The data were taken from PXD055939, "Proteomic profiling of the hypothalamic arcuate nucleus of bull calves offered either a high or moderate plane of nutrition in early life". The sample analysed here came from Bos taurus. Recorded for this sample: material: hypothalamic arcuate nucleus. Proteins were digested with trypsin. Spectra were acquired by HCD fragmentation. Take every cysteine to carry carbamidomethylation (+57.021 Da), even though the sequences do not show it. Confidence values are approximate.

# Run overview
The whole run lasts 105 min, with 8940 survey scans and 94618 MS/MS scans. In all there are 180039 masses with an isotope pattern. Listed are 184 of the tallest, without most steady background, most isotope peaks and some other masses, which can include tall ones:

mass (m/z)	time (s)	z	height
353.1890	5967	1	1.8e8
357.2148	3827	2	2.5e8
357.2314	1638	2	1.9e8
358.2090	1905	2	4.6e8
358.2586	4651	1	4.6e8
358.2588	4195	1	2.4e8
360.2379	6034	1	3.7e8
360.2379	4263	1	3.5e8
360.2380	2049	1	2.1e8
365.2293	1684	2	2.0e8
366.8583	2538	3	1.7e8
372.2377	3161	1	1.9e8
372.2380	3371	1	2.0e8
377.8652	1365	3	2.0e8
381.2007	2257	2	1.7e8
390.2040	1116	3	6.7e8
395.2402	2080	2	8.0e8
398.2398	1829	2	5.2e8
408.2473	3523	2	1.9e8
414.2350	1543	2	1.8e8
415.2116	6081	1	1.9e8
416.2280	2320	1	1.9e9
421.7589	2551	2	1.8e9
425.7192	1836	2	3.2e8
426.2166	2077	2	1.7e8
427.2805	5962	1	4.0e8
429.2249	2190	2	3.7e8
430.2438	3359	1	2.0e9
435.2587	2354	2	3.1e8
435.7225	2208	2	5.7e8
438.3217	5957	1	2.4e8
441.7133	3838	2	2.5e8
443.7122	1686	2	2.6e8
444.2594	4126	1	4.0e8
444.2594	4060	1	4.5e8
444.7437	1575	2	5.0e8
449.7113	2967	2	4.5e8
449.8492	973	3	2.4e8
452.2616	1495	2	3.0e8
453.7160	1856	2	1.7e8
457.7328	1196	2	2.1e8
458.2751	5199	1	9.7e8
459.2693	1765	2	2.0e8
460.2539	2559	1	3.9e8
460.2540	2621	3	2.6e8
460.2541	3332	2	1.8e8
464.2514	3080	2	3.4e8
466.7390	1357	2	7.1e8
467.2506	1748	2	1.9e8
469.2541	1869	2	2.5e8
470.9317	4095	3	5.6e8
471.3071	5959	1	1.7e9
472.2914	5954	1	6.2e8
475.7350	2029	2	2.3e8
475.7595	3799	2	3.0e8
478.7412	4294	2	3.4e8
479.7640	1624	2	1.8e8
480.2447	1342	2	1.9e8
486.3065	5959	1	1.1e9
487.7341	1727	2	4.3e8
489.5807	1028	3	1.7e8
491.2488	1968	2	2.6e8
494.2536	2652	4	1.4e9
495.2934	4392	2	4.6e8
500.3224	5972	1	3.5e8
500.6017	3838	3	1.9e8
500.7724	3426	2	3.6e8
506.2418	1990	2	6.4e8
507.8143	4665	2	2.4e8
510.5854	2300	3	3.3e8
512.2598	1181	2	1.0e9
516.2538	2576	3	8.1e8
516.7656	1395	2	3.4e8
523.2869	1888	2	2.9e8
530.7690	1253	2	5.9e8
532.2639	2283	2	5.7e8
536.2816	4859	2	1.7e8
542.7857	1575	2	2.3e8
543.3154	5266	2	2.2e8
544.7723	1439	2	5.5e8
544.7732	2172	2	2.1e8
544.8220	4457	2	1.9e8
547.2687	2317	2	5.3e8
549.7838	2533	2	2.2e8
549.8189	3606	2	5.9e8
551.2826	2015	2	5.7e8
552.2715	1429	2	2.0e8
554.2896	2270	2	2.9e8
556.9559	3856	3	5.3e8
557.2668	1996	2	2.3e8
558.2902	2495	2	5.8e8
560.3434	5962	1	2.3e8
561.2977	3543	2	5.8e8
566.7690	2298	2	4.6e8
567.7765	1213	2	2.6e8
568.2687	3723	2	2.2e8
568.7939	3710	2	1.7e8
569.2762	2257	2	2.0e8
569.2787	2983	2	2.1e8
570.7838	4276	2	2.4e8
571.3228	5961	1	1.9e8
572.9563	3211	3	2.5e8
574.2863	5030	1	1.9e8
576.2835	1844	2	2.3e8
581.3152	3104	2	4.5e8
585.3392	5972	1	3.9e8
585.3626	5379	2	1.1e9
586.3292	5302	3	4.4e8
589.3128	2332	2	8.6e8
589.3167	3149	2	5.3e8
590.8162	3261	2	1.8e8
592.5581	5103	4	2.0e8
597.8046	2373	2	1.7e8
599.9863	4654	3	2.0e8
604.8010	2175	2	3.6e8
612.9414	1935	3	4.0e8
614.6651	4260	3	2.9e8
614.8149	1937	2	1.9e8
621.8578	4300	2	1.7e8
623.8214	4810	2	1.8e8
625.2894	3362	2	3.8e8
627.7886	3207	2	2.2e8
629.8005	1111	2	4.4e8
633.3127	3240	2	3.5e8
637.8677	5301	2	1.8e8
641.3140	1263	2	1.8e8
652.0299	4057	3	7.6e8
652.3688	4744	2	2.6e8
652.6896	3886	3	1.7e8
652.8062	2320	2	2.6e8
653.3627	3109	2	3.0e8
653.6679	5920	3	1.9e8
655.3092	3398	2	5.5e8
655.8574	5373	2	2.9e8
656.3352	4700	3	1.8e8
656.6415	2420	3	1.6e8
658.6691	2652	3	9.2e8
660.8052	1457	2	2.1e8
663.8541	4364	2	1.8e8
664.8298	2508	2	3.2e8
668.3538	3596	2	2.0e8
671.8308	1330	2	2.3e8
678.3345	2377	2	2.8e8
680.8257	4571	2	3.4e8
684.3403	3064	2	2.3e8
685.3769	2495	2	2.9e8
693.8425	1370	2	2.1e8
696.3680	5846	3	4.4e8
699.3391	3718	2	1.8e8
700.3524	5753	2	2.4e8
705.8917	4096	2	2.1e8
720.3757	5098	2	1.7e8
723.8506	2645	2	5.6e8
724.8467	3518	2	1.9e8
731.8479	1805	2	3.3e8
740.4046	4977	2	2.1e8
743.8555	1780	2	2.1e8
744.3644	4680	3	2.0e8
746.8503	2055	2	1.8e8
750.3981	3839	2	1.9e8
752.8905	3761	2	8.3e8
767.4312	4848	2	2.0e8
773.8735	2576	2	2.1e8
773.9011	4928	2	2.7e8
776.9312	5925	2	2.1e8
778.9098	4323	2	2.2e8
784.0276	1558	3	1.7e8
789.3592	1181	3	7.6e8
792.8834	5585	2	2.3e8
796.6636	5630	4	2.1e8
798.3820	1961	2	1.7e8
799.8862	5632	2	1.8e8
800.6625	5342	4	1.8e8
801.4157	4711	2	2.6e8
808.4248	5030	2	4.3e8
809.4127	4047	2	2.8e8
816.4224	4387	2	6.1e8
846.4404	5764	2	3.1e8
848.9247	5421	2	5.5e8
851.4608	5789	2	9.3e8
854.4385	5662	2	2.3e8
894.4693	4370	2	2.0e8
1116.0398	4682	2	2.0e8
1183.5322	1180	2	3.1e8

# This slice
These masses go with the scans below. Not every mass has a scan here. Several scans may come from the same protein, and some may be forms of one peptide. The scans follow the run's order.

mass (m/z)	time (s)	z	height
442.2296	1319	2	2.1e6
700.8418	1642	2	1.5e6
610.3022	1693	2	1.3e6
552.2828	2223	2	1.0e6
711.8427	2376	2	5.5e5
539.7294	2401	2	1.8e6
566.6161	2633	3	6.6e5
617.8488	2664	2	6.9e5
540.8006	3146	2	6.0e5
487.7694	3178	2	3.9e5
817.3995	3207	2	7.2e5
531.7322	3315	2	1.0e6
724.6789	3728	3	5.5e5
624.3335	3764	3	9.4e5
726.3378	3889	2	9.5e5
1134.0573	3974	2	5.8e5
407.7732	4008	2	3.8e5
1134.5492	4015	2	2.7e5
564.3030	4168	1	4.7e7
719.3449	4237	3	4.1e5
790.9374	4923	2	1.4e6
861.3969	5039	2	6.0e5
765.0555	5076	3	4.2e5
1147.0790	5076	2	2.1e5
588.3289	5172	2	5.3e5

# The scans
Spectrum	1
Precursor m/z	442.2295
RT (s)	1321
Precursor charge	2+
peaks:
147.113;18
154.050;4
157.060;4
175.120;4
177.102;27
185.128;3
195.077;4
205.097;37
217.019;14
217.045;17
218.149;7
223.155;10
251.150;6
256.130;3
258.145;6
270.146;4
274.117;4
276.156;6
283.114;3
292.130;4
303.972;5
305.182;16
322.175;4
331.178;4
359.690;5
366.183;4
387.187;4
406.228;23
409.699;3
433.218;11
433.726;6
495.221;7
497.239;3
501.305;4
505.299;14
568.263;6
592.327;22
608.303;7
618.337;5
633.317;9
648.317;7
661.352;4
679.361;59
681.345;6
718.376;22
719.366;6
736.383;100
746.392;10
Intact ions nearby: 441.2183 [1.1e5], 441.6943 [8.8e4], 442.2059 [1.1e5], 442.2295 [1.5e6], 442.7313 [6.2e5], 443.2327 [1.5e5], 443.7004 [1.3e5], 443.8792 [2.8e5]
Fragment annotation: 147.113 (y1) | 223.155 (a2) | 251.150 (b2) | 258.145 (y2-H2O) | 276.156 (y2) | 495.221 (b4) | 608.303 (b5) | 633.317 (y5) | 746.392 (y6)
Suggested sequence: HLDELEK
Confidence: 99%
Other candidates: none found
From: Utrophin (UTRN, F1MRT9)

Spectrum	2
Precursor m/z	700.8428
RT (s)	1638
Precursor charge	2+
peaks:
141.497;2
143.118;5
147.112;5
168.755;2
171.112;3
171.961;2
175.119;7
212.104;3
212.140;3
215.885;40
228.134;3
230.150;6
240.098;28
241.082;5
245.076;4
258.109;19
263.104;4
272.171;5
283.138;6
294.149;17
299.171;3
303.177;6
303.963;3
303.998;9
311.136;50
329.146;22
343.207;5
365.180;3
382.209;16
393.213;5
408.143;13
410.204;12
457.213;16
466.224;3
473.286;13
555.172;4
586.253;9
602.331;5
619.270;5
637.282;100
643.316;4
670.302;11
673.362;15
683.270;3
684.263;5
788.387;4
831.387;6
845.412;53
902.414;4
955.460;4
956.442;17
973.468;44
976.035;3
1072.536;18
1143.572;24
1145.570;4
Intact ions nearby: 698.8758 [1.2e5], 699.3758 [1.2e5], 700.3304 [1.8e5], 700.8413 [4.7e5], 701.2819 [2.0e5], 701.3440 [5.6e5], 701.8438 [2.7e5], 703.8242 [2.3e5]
Fragment annotation: 143.118 (int. AV-CO) | 171.112 (int. AV) | 175.119 (y1) | 228.134 (int. VQ) | 240.098 (b2-H2O) | 241.082 (b2-NH3) | 258.109 (b2) | 299.171 (int. QAV) | 303.177 (y2) | 311.136 (b3-H2O) | 329.146 (b3) | 410.204 (b4-H2O) | 473.286 (y4) | 673.362 (y6) | 788.387 (y7) | 845.412 (y8) | 955.460 (y9-H2O) | 956.442 (y9-NH3) | 973.468 (y9) | 1072.536 (y10) | 1143.572 (y11)
Suggested sequence: EQAVQGDAEGLQR
Confidence: 99%
Other candidates: none found
From: Utrophin (UTRN, F1MRT9)

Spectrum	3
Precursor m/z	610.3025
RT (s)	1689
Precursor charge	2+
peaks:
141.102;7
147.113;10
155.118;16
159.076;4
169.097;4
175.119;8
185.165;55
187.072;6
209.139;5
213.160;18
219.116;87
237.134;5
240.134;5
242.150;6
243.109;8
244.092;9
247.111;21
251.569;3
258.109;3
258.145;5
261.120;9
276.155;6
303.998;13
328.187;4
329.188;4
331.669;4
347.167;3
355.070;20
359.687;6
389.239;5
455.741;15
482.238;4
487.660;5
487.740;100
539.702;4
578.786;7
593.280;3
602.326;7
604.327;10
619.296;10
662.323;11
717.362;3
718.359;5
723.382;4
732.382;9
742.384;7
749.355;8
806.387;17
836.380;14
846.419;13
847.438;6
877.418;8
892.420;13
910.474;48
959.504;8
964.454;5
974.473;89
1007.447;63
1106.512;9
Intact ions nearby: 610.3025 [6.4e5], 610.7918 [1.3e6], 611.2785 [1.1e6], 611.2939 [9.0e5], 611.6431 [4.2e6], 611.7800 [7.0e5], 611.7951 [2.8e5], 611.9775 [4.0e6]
Fragment annotation: 147.113 (y1) | 185.165 (a2) | 213.160 (b2) | 258.145 (y2-H2O) | 276.155 (y2) | 328.187 (b3) | 389.239 (y3) | 604.327 (y5) | 732.382 (y6) | 892.420 (y7) | 1007.447 (y8) | 1106.512 (y9)
Suggested sequence: LVDCQSQLEK
Confidence: 99%
Other candidates: none found
From: Utrophin (UTRN, F1MRT9)
Probable co-eluting peptide: DAAQSSPAFGDR [z=2] - 175.119 (y1) | 187.072 (b2) | 258.109 (b3) | 347.167 (y3) | 662.323 (y6) | 749.355 (y7) | 964.454 (y9)

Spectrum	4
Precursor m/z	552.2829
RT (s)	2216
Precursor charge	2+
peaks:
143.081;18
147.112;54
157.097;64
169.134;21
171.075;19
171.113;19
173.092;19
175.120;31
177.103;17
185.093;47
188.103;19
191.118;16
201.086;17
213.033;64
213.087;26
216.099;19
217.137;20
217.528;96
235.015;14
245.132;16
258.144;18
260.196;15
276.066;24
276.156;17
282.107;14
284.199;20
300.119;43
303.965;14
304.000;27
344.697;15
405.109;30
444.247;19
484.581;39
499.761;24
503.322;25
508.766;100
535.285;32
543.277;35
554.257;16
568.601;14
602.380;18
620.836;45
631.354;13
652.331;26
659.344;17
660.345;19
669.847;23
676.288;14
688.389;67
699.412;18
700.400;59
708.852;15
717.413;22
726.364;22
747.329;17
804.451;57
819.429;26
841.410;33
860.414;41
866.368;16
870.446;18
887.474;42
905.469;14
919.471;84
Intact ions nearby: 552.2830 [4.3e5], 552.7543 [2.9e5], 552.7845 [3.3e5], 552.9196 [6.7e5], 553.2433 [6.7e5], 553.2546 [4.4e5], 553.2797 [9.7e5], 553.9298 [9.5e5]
Fragment annotation: 147.112 (y1) | 157.097 (a2) | 185.093 (b2) | 260.196 (y2) | 282.107 (b3-H2O) | 300.119 (b3) | 499.761 (y10-H2O 2+) | 503.322 (y5) | 508.766 (y10 2+) | 543.277 (precursor-H2O 2+) | 602.380 (y6) | 699.412 (y7-H2O) | 700.400 (y7-NH3) | 717.413 (y7) | 804.451 (y8) | 919.471 (y9)
Suggested sequence: SPDSDVAATLK
Confidence: 99%
Other candidates: none found
From: Eukaryotic translation initiation factor 5B (EIF5B, F1N6Y7)

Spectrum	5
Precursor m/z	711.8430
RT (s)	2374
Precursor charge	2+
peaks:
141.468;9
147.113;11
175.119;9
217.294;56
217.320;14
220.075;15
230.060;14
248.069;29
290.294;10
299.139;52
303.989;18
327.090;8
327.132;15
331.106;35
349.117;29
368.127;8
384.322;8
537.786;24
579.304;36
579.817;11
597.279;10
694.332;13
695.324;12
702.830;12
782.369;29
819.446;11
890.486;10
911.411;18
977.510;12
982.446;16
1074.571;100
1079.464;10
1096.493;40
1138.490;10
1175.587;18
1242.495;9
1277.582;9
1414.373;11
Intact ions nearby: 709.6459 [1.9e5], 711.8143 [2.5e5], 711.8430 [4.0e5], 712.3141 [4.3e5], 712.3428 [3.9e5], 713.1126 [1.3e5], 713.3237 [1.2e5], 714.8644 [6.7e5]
Fragment annotation: 147.113 (y1) | 220.075 (a2) | 230.060 (b2-H2O) | 248.069 (b2) | 331.106 (b3-H2O) | 349.117 (b3) | 537.786 (y10 2+) | 579.304 (y11-H2O 2+) | 702.830 (precursor-H2O 2+) | 819.446 (y7) | 890.486 (y8) | 977.510 (y9) | 1074.571 (y10)
Suggested sequence: CSTPSALEETTVK
Confidence: 99%
Other candidates: none found
From: Remodeling and spacing factor 1 (RSF1, A0AAA9T3P5)
Probable co-eluting peptide: YYNAESYEVER [z=2] - 175.119 (y1) | 327.132 (b2) | 782.369 (y6) | 911.411 (y7) | 982.446 (y8) | 1096.493 (y9)

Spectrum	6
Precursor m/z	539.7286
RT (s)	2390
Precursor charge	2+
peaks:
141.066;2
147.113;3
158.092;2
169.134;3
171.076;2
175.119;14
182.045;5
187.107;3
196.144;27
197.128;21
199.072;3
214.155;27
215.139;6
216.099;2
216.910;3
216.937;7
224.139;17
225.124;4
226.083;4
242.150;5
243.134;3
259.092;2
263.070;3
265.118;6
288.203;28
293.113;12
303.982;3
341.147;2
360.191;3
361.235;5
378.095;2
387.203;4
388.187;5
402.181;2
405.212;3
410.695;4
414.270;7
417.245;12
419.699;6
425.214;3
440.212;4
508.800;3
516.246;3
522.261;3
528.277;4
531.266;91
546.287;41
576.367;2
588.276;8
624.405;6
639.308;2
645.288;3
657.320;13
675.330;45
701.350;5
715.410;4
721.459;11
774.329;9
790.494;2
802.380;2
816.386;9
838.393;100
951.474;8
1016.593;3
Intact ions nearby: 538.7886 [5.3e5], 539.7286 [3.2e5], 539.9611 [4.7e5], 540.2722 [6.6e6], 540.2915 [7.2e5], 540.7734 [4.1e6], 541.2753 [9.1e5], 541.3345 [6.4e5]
Fragment annotation: 158.092 (y1-NH3) | 175.119 (y1) | 199.072 (b2-CH4SO) | 263.070 (b2) | 378.095 (b3) | 425.214 (y3) | 588.276 (y4) | 816.386 (y6)
Suggested sequence: DM(+15.99)DLYSYR
Confidence: 90%
Other candidates: none found
From: Methylmalonate-semialdehyde/malonate-semialdehyde dehydrogenase [acylating], mitochondrial (ALDH6A1, Q07536)
Probable co-eluting peptide: QLYEEEIR [z=2] - 242.150 (b2) | 288.203 (y2) | 405.212 (b3) | 417.245 (y3) | 546.287 (y4) | 675.330 (y5) | 838.393 (y6) | 951.474 (y7)

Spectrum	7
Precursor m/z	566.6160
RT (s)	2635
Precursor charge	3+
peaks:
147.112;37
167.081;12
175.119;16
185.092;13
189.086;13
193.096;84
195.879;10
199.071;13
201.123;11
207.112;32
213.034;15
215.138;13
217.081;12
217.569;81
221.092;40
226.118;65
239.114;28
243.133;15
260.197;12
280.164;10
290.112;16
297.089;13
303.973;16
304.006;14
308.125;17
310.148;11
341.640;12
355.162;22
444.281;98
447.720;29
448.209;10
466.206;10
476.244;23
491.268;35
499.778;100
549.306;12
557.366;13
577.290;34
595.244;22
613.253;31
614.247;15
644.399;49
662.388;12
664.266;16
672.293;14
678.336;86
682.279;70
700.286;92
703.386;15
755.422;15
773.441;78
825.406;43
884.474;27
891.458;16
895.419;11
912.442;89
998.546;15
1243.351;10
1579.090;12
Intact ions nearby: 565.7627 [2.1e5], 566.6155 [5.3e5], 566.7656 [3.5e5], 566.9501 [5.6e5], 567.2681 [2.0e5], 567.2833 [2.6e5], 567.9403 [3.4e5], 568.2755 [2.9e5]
Fragment annotation: 147.112 (y1) | 167.081 (int. SP-H2O) | 185.092 (int. SP) | 189.086 (int. SE-CO) | 199.071 (int. SE-H2O) | 201.123 (int. SL) | 217.081 (int. SE) | 226.118 (int. PQ) | 239.114 (b2) | 260.197 (y2) | 310.148 (b3) | 341.640 (b7-H2O 2+) | 355.162 (int. PQE) | 444.281 (y4) | 466.206 (b5-H2O) | 491.268 (y9-NH3 2+) | 499.778 (y9 2+) | 557.366 (y5) | 595.244 (b6-H2O) | 613.253 (b6) | 644.399 (y6) | 672.293 (a7) | 682.279 (b7-H2O) | 700.286 (b7) | 755.422 (y7-H2O) | 773.441 (y7) | 884.474 (y8-NH3) | 998.546 (y9)
Suggested sequence: HTASSESPQESLPSLK
Confidence: 99%
Other candidates: none found
From: Utrophin (UTRN, F1MRT9)
Probable co-eluting peptide: GYSFTTTAER [z=2] - 175.119 (y1) | 221.092 (b2) | 308.125 (b3) | 476.244 (y4) | 577.290 (y5) | 678.336 (y6) | 825.406 (y7) | 912.442 (y8)

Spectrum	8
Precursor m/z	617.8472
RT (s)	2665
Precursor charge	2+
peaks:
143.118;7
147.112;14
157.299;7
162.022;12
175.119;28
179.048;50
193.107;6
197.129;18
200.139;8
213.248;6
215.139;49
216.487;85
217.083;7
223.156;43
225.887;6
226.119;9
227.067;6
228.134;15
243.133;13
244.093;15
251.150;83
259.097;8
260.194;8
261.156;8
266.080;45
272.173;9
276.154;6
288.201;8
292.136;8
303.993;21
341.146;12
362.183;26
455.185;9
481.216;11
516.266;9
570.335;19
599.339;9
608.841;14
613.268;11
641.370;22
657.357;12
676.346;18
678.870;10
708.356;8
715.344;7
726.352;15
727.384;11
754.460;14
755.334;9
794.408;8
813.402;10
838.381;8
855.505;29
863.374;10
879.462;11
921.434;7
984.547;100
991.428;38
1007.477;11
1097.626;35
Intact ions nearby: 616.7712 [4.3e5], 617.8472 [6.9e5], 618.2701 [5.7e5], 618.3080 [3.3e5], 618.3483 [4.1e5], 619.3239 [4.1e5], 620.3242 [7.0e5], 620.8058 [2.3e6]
Fragment annotation: 175.119 (y1) | 223.156 (a2) | 226.119 (int. AGP) | 251.150 (b2) | 288.201 (y2) | 362.183 (b3-H2O) | 570.335 (y5) | 608.841 (precursor-H2O 2+) | 641.370 (y6) | 754.460 (y7) | 855.505 (y8) | 984.547 (y9) | 1097.626 (y10)
Suggested sequence: HLETLAGPQIR
Confidence: 99%
Other candidates: none found
From: Aldehyde oxidase 1 (AOX1, P48034)

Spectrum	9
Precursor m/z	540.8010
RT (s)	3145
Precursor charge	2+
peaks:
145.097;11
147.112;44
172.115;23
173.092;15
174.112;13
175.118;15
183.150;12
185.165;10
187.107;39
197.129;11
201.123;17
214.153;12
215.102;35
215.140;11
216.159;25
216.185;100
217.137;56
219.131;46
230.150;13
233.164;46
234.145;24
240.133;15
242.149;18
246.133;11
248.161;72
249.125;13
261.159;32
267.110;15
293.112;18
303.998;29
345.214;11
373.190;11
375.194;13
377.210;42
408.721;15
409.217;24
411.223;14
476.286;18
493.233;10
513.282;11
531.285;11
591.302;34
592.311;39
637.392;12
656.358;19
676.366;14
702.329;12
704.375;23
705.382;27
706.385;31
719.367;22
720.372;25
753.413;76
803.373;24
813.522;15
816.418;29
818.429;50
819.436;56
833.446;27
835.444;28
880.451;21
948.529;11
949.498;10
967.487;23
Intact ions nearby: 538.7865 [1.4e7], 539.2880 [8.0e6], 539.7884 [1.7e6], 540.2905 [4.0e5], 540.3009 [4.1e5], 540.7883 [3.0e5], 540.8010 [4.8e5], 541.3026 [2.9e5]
Fragment annotation: 147.112 (y1) | 187.107 (a2) | 215.102 (b2) | 230.150 (y2-H2O) | 248.161 (y2) | 345.214 (y3) | 377.210 (y7 2+) | 656.358 (y6) | 753.413 (y7) | 833.446 (b8) | 948.529 (y9-NH3)
Suggested sequence: DVLPPVDPTK
Confidence: 99%
Other candidates: none found
From: Protein FAM177A1 (FAM177A1, A6QLZ5)

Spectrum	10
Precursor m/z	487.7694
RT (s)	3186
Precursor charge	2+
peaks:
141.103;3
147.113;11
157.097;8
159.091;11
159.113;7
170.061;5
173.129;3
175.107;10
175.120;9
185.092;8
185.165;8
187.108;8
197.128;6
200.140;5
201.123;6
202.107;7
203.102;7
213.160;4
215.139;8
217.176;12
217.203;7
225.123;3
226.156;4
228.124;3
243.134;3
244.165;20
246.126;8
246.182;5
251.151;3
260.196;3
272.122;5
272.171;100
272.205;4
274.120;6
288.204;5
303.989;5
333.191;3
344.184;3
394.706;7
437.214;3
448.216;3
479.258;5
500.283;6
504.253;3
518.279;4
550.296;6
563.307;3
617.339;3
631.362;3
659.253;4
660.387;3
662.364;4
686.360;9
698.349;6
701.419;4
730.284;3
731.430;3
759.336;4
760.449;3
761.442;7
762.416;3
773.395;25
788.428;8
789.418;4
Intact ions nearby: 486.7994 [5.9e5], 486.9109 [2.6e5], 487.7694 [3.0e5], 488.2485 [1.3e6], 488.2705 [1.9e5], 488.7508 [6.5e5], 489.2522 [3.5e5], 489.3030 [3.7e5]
Fragment annotation: 147.113 (y1) | 159.091 (imm. W) | 246.182 (y2) | 479.258 (precursor-NH3 2+) | 660.387 (y6) | 731.430 (y7)
Suggested sequence: WGAITAEVK
Confidence: 90%
Other candidates: none found
From: Utrophin (UTRN, F1MRT9)

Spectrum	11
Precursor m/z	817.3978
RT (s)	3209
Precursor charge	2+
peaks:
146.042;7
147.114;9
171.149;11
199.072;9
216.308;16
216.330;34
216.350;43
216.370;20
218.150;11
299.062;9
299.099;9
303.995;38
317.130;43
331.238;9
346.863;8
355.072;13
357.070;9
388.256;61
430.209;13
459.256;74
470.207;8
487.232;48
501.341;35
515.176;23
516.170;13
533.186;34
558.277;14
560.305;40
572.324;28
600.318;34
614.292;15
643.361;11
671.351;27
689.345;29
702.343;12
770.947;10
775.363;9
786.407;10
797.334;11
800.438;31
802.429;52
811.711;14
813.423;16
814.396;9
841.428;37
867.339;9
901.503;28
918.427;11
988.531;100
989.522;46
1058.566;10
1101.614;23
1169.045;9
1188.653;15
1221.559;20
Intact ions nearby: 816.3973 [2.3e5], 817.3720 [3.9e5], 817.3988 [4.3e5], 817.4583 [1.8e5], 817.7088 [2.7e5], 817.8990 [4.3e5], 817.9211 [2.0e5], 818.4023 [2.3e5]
Fragment annotation: 147.114 (y1) | 199.072 (b2-H2O) | 459.256 (y4) | 515.176 (b5-H2O) | 533.186 (b5) | 560.305 (y5) | 689.345 (y6) | 802.429 (y7) | 901.503 (y8) | 988.531 (y9) | 1101.614 (y10) | 1188.653 (y11)
Suggested sequence: DTDNSISVLETPSQK
Confidence: 99%
Other candidates: none found
From: Remodeling and spacing factor 1 (RSF1, A0AAA9T3P5)

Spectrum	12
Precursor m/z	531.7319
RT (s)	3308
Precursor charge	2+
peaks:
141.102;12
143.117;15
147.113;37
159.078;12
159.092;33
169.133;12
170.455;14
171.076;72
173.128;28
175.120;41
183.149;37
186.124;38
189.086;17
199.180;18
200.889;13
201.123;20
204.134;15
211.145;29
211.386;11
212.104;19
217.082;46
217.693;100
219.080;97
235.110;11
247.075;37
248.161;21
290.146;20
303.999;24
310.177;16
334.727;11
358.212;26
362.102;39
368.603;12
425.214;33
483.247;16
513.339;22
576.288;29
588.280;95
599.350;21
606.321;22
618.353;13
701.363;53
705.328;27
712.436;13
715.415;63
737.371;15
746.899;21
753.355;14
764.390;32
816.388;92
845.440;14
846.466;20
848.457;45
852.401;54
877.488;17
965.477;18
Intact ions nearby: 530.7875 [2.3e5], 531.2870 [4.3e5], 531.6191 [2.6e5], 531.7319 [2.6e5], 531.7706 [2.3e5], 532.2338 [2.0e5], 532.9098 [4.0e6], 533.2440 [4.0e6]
Against scan 6, this peptide measures about 15.99 Da lighter. Recurring here: scan 6's y1, y3, y4 and y6. Moved by the same mass: scan 6's b2 to 247.075, b3 to 362.102.
Fragment annotation: 175.120 (y1) | 219.080 (a2) | 247.075 (b2) | 362.102 (b3) | 425.214 (y3) | 588.280 (y4) | 701.363 (y5) | 816.388 (y6)
Suggested sequence: DMDLYSYR
Confidence: 99%
Other candidates: none found
From: Methylmalonate-semialdehyde/malonate-semialdehyde dehydrogenase [acylating], mitochondrial (ALDH6A1, Q07536)

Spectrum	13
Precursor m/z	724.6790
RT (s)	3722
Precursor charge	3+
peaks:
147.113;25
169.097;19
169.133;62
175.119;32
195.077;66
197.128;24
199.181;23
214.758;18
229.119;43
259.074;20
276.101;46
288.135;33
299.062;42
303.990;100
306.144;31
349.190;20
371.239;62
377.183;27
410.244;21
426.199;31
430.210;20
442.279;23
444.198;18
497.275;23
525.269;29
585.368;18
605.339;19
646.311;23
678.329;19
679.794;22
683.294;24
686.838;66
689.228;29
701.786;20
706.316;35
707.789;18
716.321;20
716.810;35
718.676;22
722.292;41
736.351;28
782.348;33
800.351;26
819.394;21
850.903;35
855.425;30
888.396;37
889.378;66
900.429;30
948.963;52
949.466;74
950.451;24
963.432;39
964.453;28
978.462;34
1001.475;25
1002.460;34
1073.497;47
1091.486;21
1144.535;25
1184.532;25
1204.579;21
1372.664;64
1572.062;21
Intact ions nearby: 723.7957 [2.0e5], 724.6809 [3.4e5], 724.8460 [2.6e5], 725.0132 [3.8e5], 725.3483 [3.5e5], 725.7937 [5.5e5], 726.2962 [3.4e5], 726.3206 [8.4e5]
Fragment annotation: 147.113 (y1) | 259.074 (b2-NH3) | 276.101 (b2) | 426.199 (int. PVGGD) | 444.198 (y3) | 525.269 (int. PVGGDV) | 678.329 (y11-NH3 2+) | 683.294 (b7-H2O) | 686.838 (y11 2+) | 718.676 (precursor-H2O 3+) | 722.292 (y5) | 782.348 (b8-H2O) | 800.351 (b8) | 850.903 (y15 2+) | 900.429 (y16 2+) | 948.963 (y17 2+) | 949.466 (y17 2+ M+1) | 950.451 (b10-H2O) | 963.432 (y7) | 1073.497 (y8-H2O) | 1091.486 (y8) | 1204.579 (y9) | 1372.664 (y11)
Suggested sequence: QM(+15.99)PVGGDVPALQLQYDHCK
Confidence: 99%
Other candidates: none found
From: Utrophin (UTRN, F1MRT9)

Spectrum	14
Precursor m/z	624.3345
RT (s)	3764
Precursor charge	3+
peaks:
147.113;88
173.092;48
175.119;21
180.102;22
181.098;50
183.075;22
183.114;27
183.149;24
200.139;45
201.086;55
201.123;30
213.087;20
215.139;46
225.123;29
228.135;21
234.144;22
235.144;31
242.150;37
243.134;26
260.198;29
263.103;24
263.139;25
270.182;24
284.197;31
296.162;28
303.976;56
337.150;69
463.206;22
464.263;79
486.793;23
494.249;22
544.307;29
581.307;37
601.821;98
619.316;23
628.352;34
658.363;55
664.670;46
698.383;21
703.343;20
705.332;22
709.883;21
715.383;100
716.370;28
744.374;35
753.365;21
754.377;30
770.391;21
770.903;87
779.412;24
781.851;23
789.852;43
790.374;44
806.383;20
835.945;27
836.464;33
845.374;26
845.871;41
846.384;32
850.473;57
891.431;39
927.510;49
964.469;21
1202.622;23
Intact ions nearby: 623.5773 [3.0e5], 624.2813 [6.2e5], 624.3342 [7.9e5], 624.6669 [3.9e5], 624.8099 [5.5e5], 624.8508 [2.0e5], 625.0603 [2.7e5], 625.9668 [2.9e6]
Fragment annotation: no assignments
Suggested sequence: no peptide assigned

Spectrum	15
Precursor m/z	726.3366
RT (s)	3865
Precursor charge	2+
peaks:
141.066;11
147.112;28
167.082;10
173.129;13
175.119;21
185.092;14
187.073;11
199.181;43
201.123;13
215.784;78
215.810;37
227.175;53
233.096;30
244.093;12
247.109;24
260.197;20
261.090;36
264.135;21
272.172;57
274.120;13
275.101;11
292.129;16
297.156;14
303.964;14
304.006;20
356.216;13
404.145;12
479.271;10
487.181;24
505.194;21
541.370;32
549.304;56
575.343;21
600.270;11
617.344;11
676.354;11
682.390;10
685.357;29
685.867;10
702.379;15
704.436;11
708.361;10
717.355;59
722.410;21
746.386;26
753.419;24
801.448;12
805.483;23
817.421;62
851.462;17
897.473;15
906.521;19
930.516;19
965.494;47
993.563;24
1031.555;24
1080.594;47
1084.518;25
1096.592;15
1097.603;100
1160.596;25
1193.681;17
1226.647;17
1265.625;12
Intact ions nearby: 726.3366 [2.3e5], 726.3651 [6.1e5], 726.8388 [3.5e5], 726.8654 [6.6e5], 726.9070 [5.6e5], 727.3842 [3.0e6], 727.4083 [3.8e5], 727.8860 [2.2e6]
Fragment annotation: 147.112 (y1) | 187.073 (b2) | 260.197 (y2) | 487.181 (b5) | 575.343 (y5) | 722.410 (y6) | 851.462 (y7) | 965.494 (y8) | 1265.625 (y11)
Suggested sequence: ADDGQNEFSDIIK
Confidence: 90%
Other candidates: none found
From: Utrophin (UTRN, F1MRT9)
Probable co-eluting peptide: QYETLAEM(+15.99)VVPR [z=2] - 175.119 (y1) | 272.172 (y2) | 292.129 (b2) | 617.344 (y5) | 746.386 (y6) | 930.516 (y8) | 1031.555 (y9) | 1160.596 (y10)

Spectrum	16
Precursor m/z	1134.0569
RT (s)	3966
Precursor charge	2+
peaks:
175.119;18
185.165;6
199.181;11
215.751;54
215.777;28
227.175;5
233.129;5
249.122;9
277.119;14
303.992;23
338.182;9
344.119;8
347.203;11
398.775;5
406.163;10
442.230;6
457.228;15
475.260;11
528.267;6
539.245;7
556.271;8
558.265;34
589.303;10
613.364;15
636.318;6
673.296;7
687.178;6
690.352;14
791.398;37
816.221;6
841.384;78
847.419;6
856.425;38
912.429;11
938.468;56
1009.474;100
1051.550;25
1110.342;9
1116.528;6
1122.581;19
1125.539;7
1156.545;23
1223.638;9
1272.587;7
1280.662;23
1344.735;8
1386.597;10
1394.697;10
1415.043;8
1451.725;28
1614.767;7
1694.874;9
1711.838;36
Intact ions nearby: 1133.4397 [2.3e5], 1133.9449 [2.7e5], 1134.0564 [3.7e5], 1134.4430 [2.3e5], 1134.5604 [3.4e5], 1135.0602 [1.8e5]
Fragment annotation: 175.119 (y1) | 185.165 (a2) | 249.122 (int. FT) | 344.119 (int. NDN) | 347.203 (y3) | 442.230 (b4) | 475.260 (y5) | 539.245 (b5-NH3) | 556.271 (b5) | 589.303 (y6) | 690.352 (y7) | 791.398 (y8) | 847.419 (y17-H2O 2+) | 856.425 (y17 2+) | 938.468 (y9) | 1051.550 (y10) | 1122.581 (y11) | 1125.539 (precursor-NH3 2+) | 1223.638 (y12) | 1280.662 (y13) | 1394.697 (y14) | 1451.725 (y15) | 1614.767 (y16) | 1711.838 (y17)
Suggested sequence: IVNDNPYGNGTAIFTTNGATAR
Confidence: 99%
Other candidates: none found
From: Methylmalonate-semialdehyde/malonate-semialdehyde dehydrogenase [acylating], mitochondrial (ALDH6A1, Q07536)
Probable co-eluting peptide: FEEEDDDDDFPAPADGYYR [z=2] - 277.119 (b2) | 338.182 (y2) | 406.163 (b3) | 558.265 (y4) | 673.296 (y5) | 841.384 (y7) | 1009.474 (y9) | 1110.342 (b9) | 1156.545 (y10) | 1386.597 (y12)

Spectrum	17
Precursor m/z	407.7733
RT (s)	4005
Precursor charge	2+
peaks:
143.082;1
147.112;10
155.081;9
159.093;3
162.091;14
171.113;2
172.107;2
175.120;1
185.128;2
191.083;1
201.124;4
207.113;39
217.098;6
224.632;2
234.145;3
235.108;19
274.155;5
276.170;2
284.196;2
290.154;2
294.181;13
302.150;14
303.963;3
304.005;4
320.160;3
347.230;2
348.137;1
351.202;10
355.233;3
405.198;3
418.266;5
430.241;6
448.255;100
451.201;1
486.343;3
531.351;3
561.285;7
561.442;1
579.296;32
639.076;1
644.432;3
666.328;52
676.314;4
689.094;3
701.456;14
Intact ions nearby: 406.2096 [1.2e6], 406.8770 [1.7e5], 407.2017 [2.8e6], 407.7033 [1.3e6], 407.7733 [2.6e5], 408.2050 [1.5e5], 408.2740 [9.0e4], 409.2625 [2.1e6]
Fragment annotation: 147.112 (y1) | 171.113 (b2) | 201.124 (y4-NH3 2+) | 234.145 (y2) | 284.196 (b3) | 347.230 (y3) | 418.266 (y4) | 531.351 (y5) | 644.432 (y6) | 701.456 (y7)
Suggested sequence: IGLIALSK
Confidence: 90%
Other candidates: none found
From: Utrophin (UTRN, F1MRT9)
Probable co-eluting peptide: FSMPGFK [z=2] - 235.108 (b2) | 294.181 (y2) | 351.202 (y3) | 448.255 (y4) | 579.296 (y5) | 666.328 (y6)

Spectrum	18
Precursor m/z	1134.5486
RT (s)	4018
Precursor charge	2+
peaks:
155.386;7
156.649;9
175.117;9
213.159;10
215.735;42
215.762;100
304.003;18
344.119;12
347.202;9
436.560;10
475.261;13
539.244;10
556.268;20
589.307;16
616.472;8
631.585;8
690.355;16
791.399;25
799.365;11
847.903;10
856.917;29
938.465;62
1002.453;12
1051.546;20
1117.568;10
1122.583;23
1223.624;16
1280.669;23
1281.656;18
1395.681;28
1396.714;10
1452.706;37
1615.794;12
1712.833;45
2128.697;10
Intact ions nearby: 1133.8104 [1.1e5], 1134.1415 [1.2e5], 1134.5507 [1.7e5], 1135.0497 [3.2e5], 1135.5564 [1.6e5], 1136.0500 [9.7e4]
Against scan 16, this peptide measures about 0.98 Da heavier. The peaks in common include that scan's y6, y7, y8, y9, y10, y11, y12 and y13. Moved by the same mass, divided by the ion's charge: scan 16's y14 to 1395.681, y15 to 1452.706, y17 to 1712.833, y17 2+ to 856.917.
Fragment annotation: 175.117 (y1) | 213.159 (b2) | 344.119 (int. NDN) | 347.202 (y3) | 475.261 (y5) | 539.244 (b5-NH3) | 556.268 (b5) | 589.307 (y6) | 690.355 (y7) | 791.399 (y8) | 799.365 (b7-NH3) | 847.903 (y17-H2O 2+) | 856.917 (y17 2+) | 938.465 (y9) | 1051.546 (y10) | 1122.583 (y11) | 1223.624 (y12) | 1280.669 (y13) | 1395.681 (y14) | 1452.706 (y15) | 1615.794 (y16) | 1712.833 (y17)
Suggested sequence: IVNDNPYGN(+0.98)GTAIFTTNGATAR
Confidence: 95%
Other candidates: none found
From: Methylmalonate-semialdehyde/malonate-semialdehyde dehydrogenase [acylating], mitochondrial (ALDH6A1, Q07536)

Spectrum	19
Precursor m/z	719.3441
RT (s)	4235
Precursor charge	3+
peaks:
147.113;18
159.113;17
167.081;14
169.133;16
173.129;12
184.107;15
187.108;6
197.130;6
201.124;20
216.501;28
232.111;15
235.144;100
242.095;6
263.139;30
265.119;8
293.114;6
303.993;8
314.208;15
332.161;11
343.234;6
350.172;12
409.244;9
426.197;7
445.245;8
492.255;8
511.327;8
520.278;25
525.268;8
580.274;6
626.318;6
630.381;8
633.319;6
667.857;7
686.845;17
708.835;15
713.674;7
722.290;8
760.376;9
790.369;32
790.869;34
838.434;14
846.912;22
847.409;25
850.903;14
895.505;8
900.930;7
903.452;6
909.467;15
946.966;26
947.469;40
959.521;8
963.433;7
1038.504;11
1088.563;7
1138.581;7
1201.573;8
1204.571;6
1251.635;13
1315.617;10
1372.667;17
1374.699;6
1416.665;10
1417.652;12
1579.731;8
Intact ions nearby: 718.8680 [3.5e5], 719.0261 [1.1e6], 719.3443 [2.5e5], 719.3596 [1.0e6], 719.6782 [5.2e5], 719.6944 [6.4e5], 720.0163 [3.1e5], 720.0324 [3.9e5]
Compared with scan 13, the neutral mass is about 16.00 Da lighter. The peaks in common include that scan's y1, y5, y7, y9, y11, y11 2+ and y15 2+.
Fragment annotation: 147.113 (y1) | 232.111 (a2) | 242.095 (b2-H2O) | 686.845 (y11 2+) | 713.674 (precursor-NH3 3+) | 722.290 (y5) | 850.903 (y15 2+) | 963.433 (y7) | 1204.571 (y9) | 1372.667 (y11)
Suggested sequence: QMPVGGDVPALQLQYDHCK
Confidence: 90%
Other candidates: none found
From: Utrophin (UTRN, F1MRT9)
Probable co-eluting peptide: YVSLIYTNYEAGKEDYVK [z=3] - 263.139 (b2) | 350.172 (b3) | 409.244 (y3) | 838.434 (y7) | 909.467 (y8) | 1038.504 (y9) | 1201.573 (y10) | 1315.617 (y11) | 1416.665 (y12) | 1579.731 (y13)

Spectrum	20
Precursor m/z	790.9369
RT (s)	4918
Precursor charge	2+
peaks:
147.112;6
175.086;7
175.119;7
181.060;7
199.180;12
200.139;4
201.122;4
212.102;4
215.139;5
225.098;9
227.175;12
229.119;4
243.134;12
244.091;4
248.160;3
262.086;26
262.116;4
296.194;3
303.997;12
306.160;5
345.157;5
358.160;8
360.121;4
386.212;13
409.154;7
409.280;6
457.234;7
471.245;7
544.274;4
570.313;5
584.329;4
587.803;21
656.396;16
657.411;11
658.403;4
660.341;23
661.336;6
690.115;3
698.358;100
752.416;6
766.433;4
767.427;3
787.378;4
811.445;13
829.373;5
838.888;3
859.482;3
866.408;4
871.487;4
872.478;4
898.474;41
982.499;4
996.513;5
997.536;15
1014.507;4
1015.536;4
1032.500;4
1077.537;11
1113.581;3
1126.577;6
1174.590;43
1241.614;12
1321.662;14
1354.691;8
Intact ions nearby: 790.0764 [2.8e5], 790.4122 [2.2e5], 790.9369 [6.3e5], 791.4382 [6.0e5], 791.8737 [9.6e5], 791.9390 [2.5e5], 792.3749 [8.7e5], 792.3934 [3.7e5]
Fragment annotation: 175.119 (y1) | 199.180 (a2) | 201.122 (int. SL) | 212.102 (int. PGG) | 227.175 (b2) | 229.119 (int. LD) | 358.160 (int. LDE) | 386.212 (y4) | 471.245 (int. ILDE) | 544.274 (y6) | 584.329 (b5) | 698.358 (y8) | 752.416 (b7-H2O) | 811.445 (y9) | 898.474 (y10) | 997.536 (y11) | 1126.577 (y12) | 1241.614 (y13) | 1354.691 (y14)
Suggested sequence: LILDEVSLPGSAPGGR
Confidence: 99%
Other candidates: none found
From: Aldehyde oxidase 1 (AOX1, P48034)
Probable co-eluting peptide: NM(+15.99)FPPNLVEACFK [z=2] - 147.112 (y1) | 262.086 (b2) | 409.154 (b3) | 1077.537 (y9) | 1174.590 (y10) | 1321.662 (y11)

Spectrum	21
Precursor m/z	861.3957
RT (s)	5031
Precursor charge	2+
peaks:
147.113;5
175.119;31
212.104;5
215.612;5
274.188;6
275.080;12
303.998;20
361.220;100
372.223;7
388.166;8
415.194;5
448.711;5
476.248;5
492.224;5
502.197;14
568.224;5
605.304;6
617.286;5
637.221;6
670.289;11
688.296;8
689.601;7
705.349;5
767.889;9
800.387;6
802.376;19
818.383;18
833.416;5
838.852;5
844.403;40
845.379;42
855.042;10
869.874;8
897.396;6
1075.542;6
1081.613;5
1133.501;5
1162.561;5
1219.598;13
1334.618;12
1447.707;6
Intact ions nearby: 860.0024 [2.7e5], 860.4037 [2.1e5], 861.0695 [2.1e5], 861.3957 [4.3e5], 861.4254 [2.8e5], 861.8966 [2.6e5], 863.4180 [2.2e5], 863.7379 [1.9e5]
Fragment annotation: 175.119 (y1) | 275.080 (b2) | 388.166 (b3) | 492.224 (y4) | 605.304 (y5) | 833.416 (y7) | 1075.542 (y9) | 1219.598 (y11) | 1334.618 (y12) | 1447.707 (y13)
Suggested sequence: CNLDGSELEVIDAMR
Confidence: 99%
Other candidates: none found
From: Prolow-density lipoprotein receptor-related protein 1 (LRP1, E1BGJ0)

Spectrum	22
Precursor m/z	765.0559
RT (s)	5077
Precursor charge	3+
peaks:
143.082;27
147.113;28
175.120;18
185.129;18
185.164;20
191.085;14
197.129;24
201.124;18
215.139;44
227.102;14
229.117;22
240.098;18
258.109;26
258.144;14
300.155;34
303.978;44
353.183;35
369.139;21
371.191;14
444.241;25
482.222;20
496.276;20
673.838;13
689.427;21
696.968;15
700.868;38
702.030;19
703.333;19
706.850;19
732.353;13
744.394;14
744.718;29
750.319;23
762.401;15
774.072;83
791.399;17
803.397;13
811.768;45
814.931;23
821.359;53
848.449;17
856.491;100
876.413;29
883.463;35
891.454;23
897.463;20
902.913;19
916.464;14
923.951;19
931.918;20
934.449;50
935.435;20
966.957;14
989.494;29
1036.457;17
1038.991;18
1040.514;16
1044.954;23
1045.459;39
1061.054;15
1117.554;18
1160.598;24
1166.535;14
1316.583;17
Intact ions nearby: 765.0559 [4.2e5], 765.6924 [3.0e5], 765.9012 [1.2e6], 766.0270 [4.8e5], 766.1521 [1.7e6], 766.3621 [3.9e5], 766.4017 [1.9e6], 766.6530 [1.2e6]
Fragment annotation: 147.113 (y1) | 215.139 (a2) | 258.144 (y2-NH3) | 496.276 (b5-H2O) | 673.838 (y12 2+) | 750.319 (y6) | 791.399 (b8) | 821.359 (y7) | 934.449 (y8)
Suggested sequence: ELSIAYGGVGPTTILANNSCQK
Confidence: 90%
Other candidates: none found
From: Aldehyde oxidase 1 (AOX1, P48034)
Probable co-eluting peptide: DLAIQLGM(+15.99)LDPAEK [z=2] - 229.117 (b2) | 300.155 (b3) | 876.413 (y8) | 989.494 (y9) | 1117.554 (y10)

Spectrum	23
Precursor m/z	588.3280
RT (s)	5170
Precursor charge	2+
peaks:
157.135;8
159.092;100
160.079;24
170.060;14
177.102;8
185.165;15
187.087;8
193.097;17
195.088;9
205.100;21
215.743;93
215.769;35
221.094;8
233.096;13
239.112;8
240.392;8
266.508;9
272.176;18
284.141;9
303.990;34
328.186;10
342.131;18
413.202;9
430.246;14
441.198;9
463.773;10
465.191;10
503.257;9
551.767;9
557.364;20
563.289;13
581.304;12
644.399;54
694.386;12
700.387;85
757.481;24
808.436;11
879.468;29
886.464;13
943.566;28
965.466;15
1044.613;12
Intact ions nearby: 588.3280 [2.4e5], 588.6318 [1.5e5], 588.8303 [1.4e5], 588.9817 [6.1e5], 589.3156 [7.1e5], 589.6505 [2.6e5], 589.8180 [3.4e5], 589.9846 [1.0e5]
Fragment annotation: 159.092 (imm. W) | 205.100 (a2) | 233.096 (b2) | 463.773 (y8-NH3 2+) | 557.364 (y5) | 644.399 (y6) | 757.481 (y7) | 943.566 (y8) | 1044.613 (y9)
Suggested sequence: MTWISPVTLK
Confidence: 99%
Other candidates: none found
From: Aldehyde oxidase 1 (AOX1, P48034)
Probable co-eluting peptide: GHISSVLNAWPEDVIK [z=3] - 195.088 (b2) | 581.304 (b6) | 694.386 (b7) | 700.387 (y6) | 808.436 (b8) | 879.468 (b9) | 886.464 (y7)

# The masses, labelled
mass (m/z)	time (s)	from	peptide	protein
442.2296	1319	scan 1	HLDELEK	UTRN
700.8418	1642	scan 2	EQAVQGDAEGLQR	UTRN
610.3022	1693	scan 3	LVDCQSQLEK	UTRN
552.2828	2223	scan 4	SPDSDVAATLK	EIF5B
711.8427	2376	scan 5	CSTPSALEETTVK	RSF1
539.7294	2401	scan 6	DM(+15.99)DLYSYR	ALDH6A1
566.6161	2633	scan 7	HTASSESPQESLPSLK	UTRN
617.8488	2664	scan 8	HLETLAGPQIR	AOX1
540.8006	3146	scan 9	DVLPPVDPTK	FAM177A1
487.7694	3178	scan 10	WGAITAEVK	UTRN
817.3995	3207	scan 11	DTDNSISVLETPSQK	RSF1
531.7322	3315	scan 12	DMDLYSYR	ALDH6A1
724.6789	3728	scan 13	QM(+15.99)PVGGDVPALQLQYDHCK	UTRN
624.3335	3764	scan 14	unassigned	-
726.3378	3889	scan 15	ADDGQNEFSDIIK	UTRN
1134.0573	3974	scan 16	IVNDNPYGNGTAIFTTNGATAR	ALDH6A1
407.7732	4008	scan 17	IGLIALSK	UTRN
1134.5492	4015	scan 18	IVNDNPYGN(+0.98)GTAIFTTNGATAR	ALDH6A1
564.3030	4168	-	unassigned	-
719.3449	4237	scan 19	QMPVGGDVPALQLQYDHCK	UTRN
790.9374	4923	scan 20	LILDEVSLPGSAPGGR	AOX1
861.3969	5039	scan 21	CNLDGSELEVIDAMR	LRP1
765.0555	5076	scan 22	ELSIAYGGVGPTTILANNSCQK	AOX1
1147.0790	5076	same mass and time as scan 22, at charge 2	ELSIAYGGVGPTTILANNSCQK	AOX1
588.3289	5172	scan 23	MTWISPVTLK	AOX1

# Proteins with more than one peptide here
- Scans 1, 2, 3, 7, 10, 13, 15, 17 and 19: 8 peptides of Utrophin (UTRN, F1MRT9). These scans cover residues 11-23, 808-814, 825-840, 1044-1056, 1101-1110, 2067-2075, 2587-2605 and 2960-2967 of its 3436 residues.
- Scans 5 and 11: 2 peptides of Remodeling and spacing factor 1 (RSF1, A0AAA9T3P5). These scans cover residues 309-321 and 553-567 of its 1473 residues.
- Scans 6, 12, 16 and 18: 2 peptides of Methylmalonate-semialdehyde/malonate-semialdehyde dehydrogenase [acylating], mitochondrial (ALDH6A1, Q07536). These scans cover residues 168-175 and 439-460 of its 537 residues.
- Scans 8, 20, 22 and 23: 4 peptides of Aldehyde oxidase 1 (AOX1, P48034). These scans cover residues 241-250, 340-350, 458-479 and 496-511 of its 1339 residues.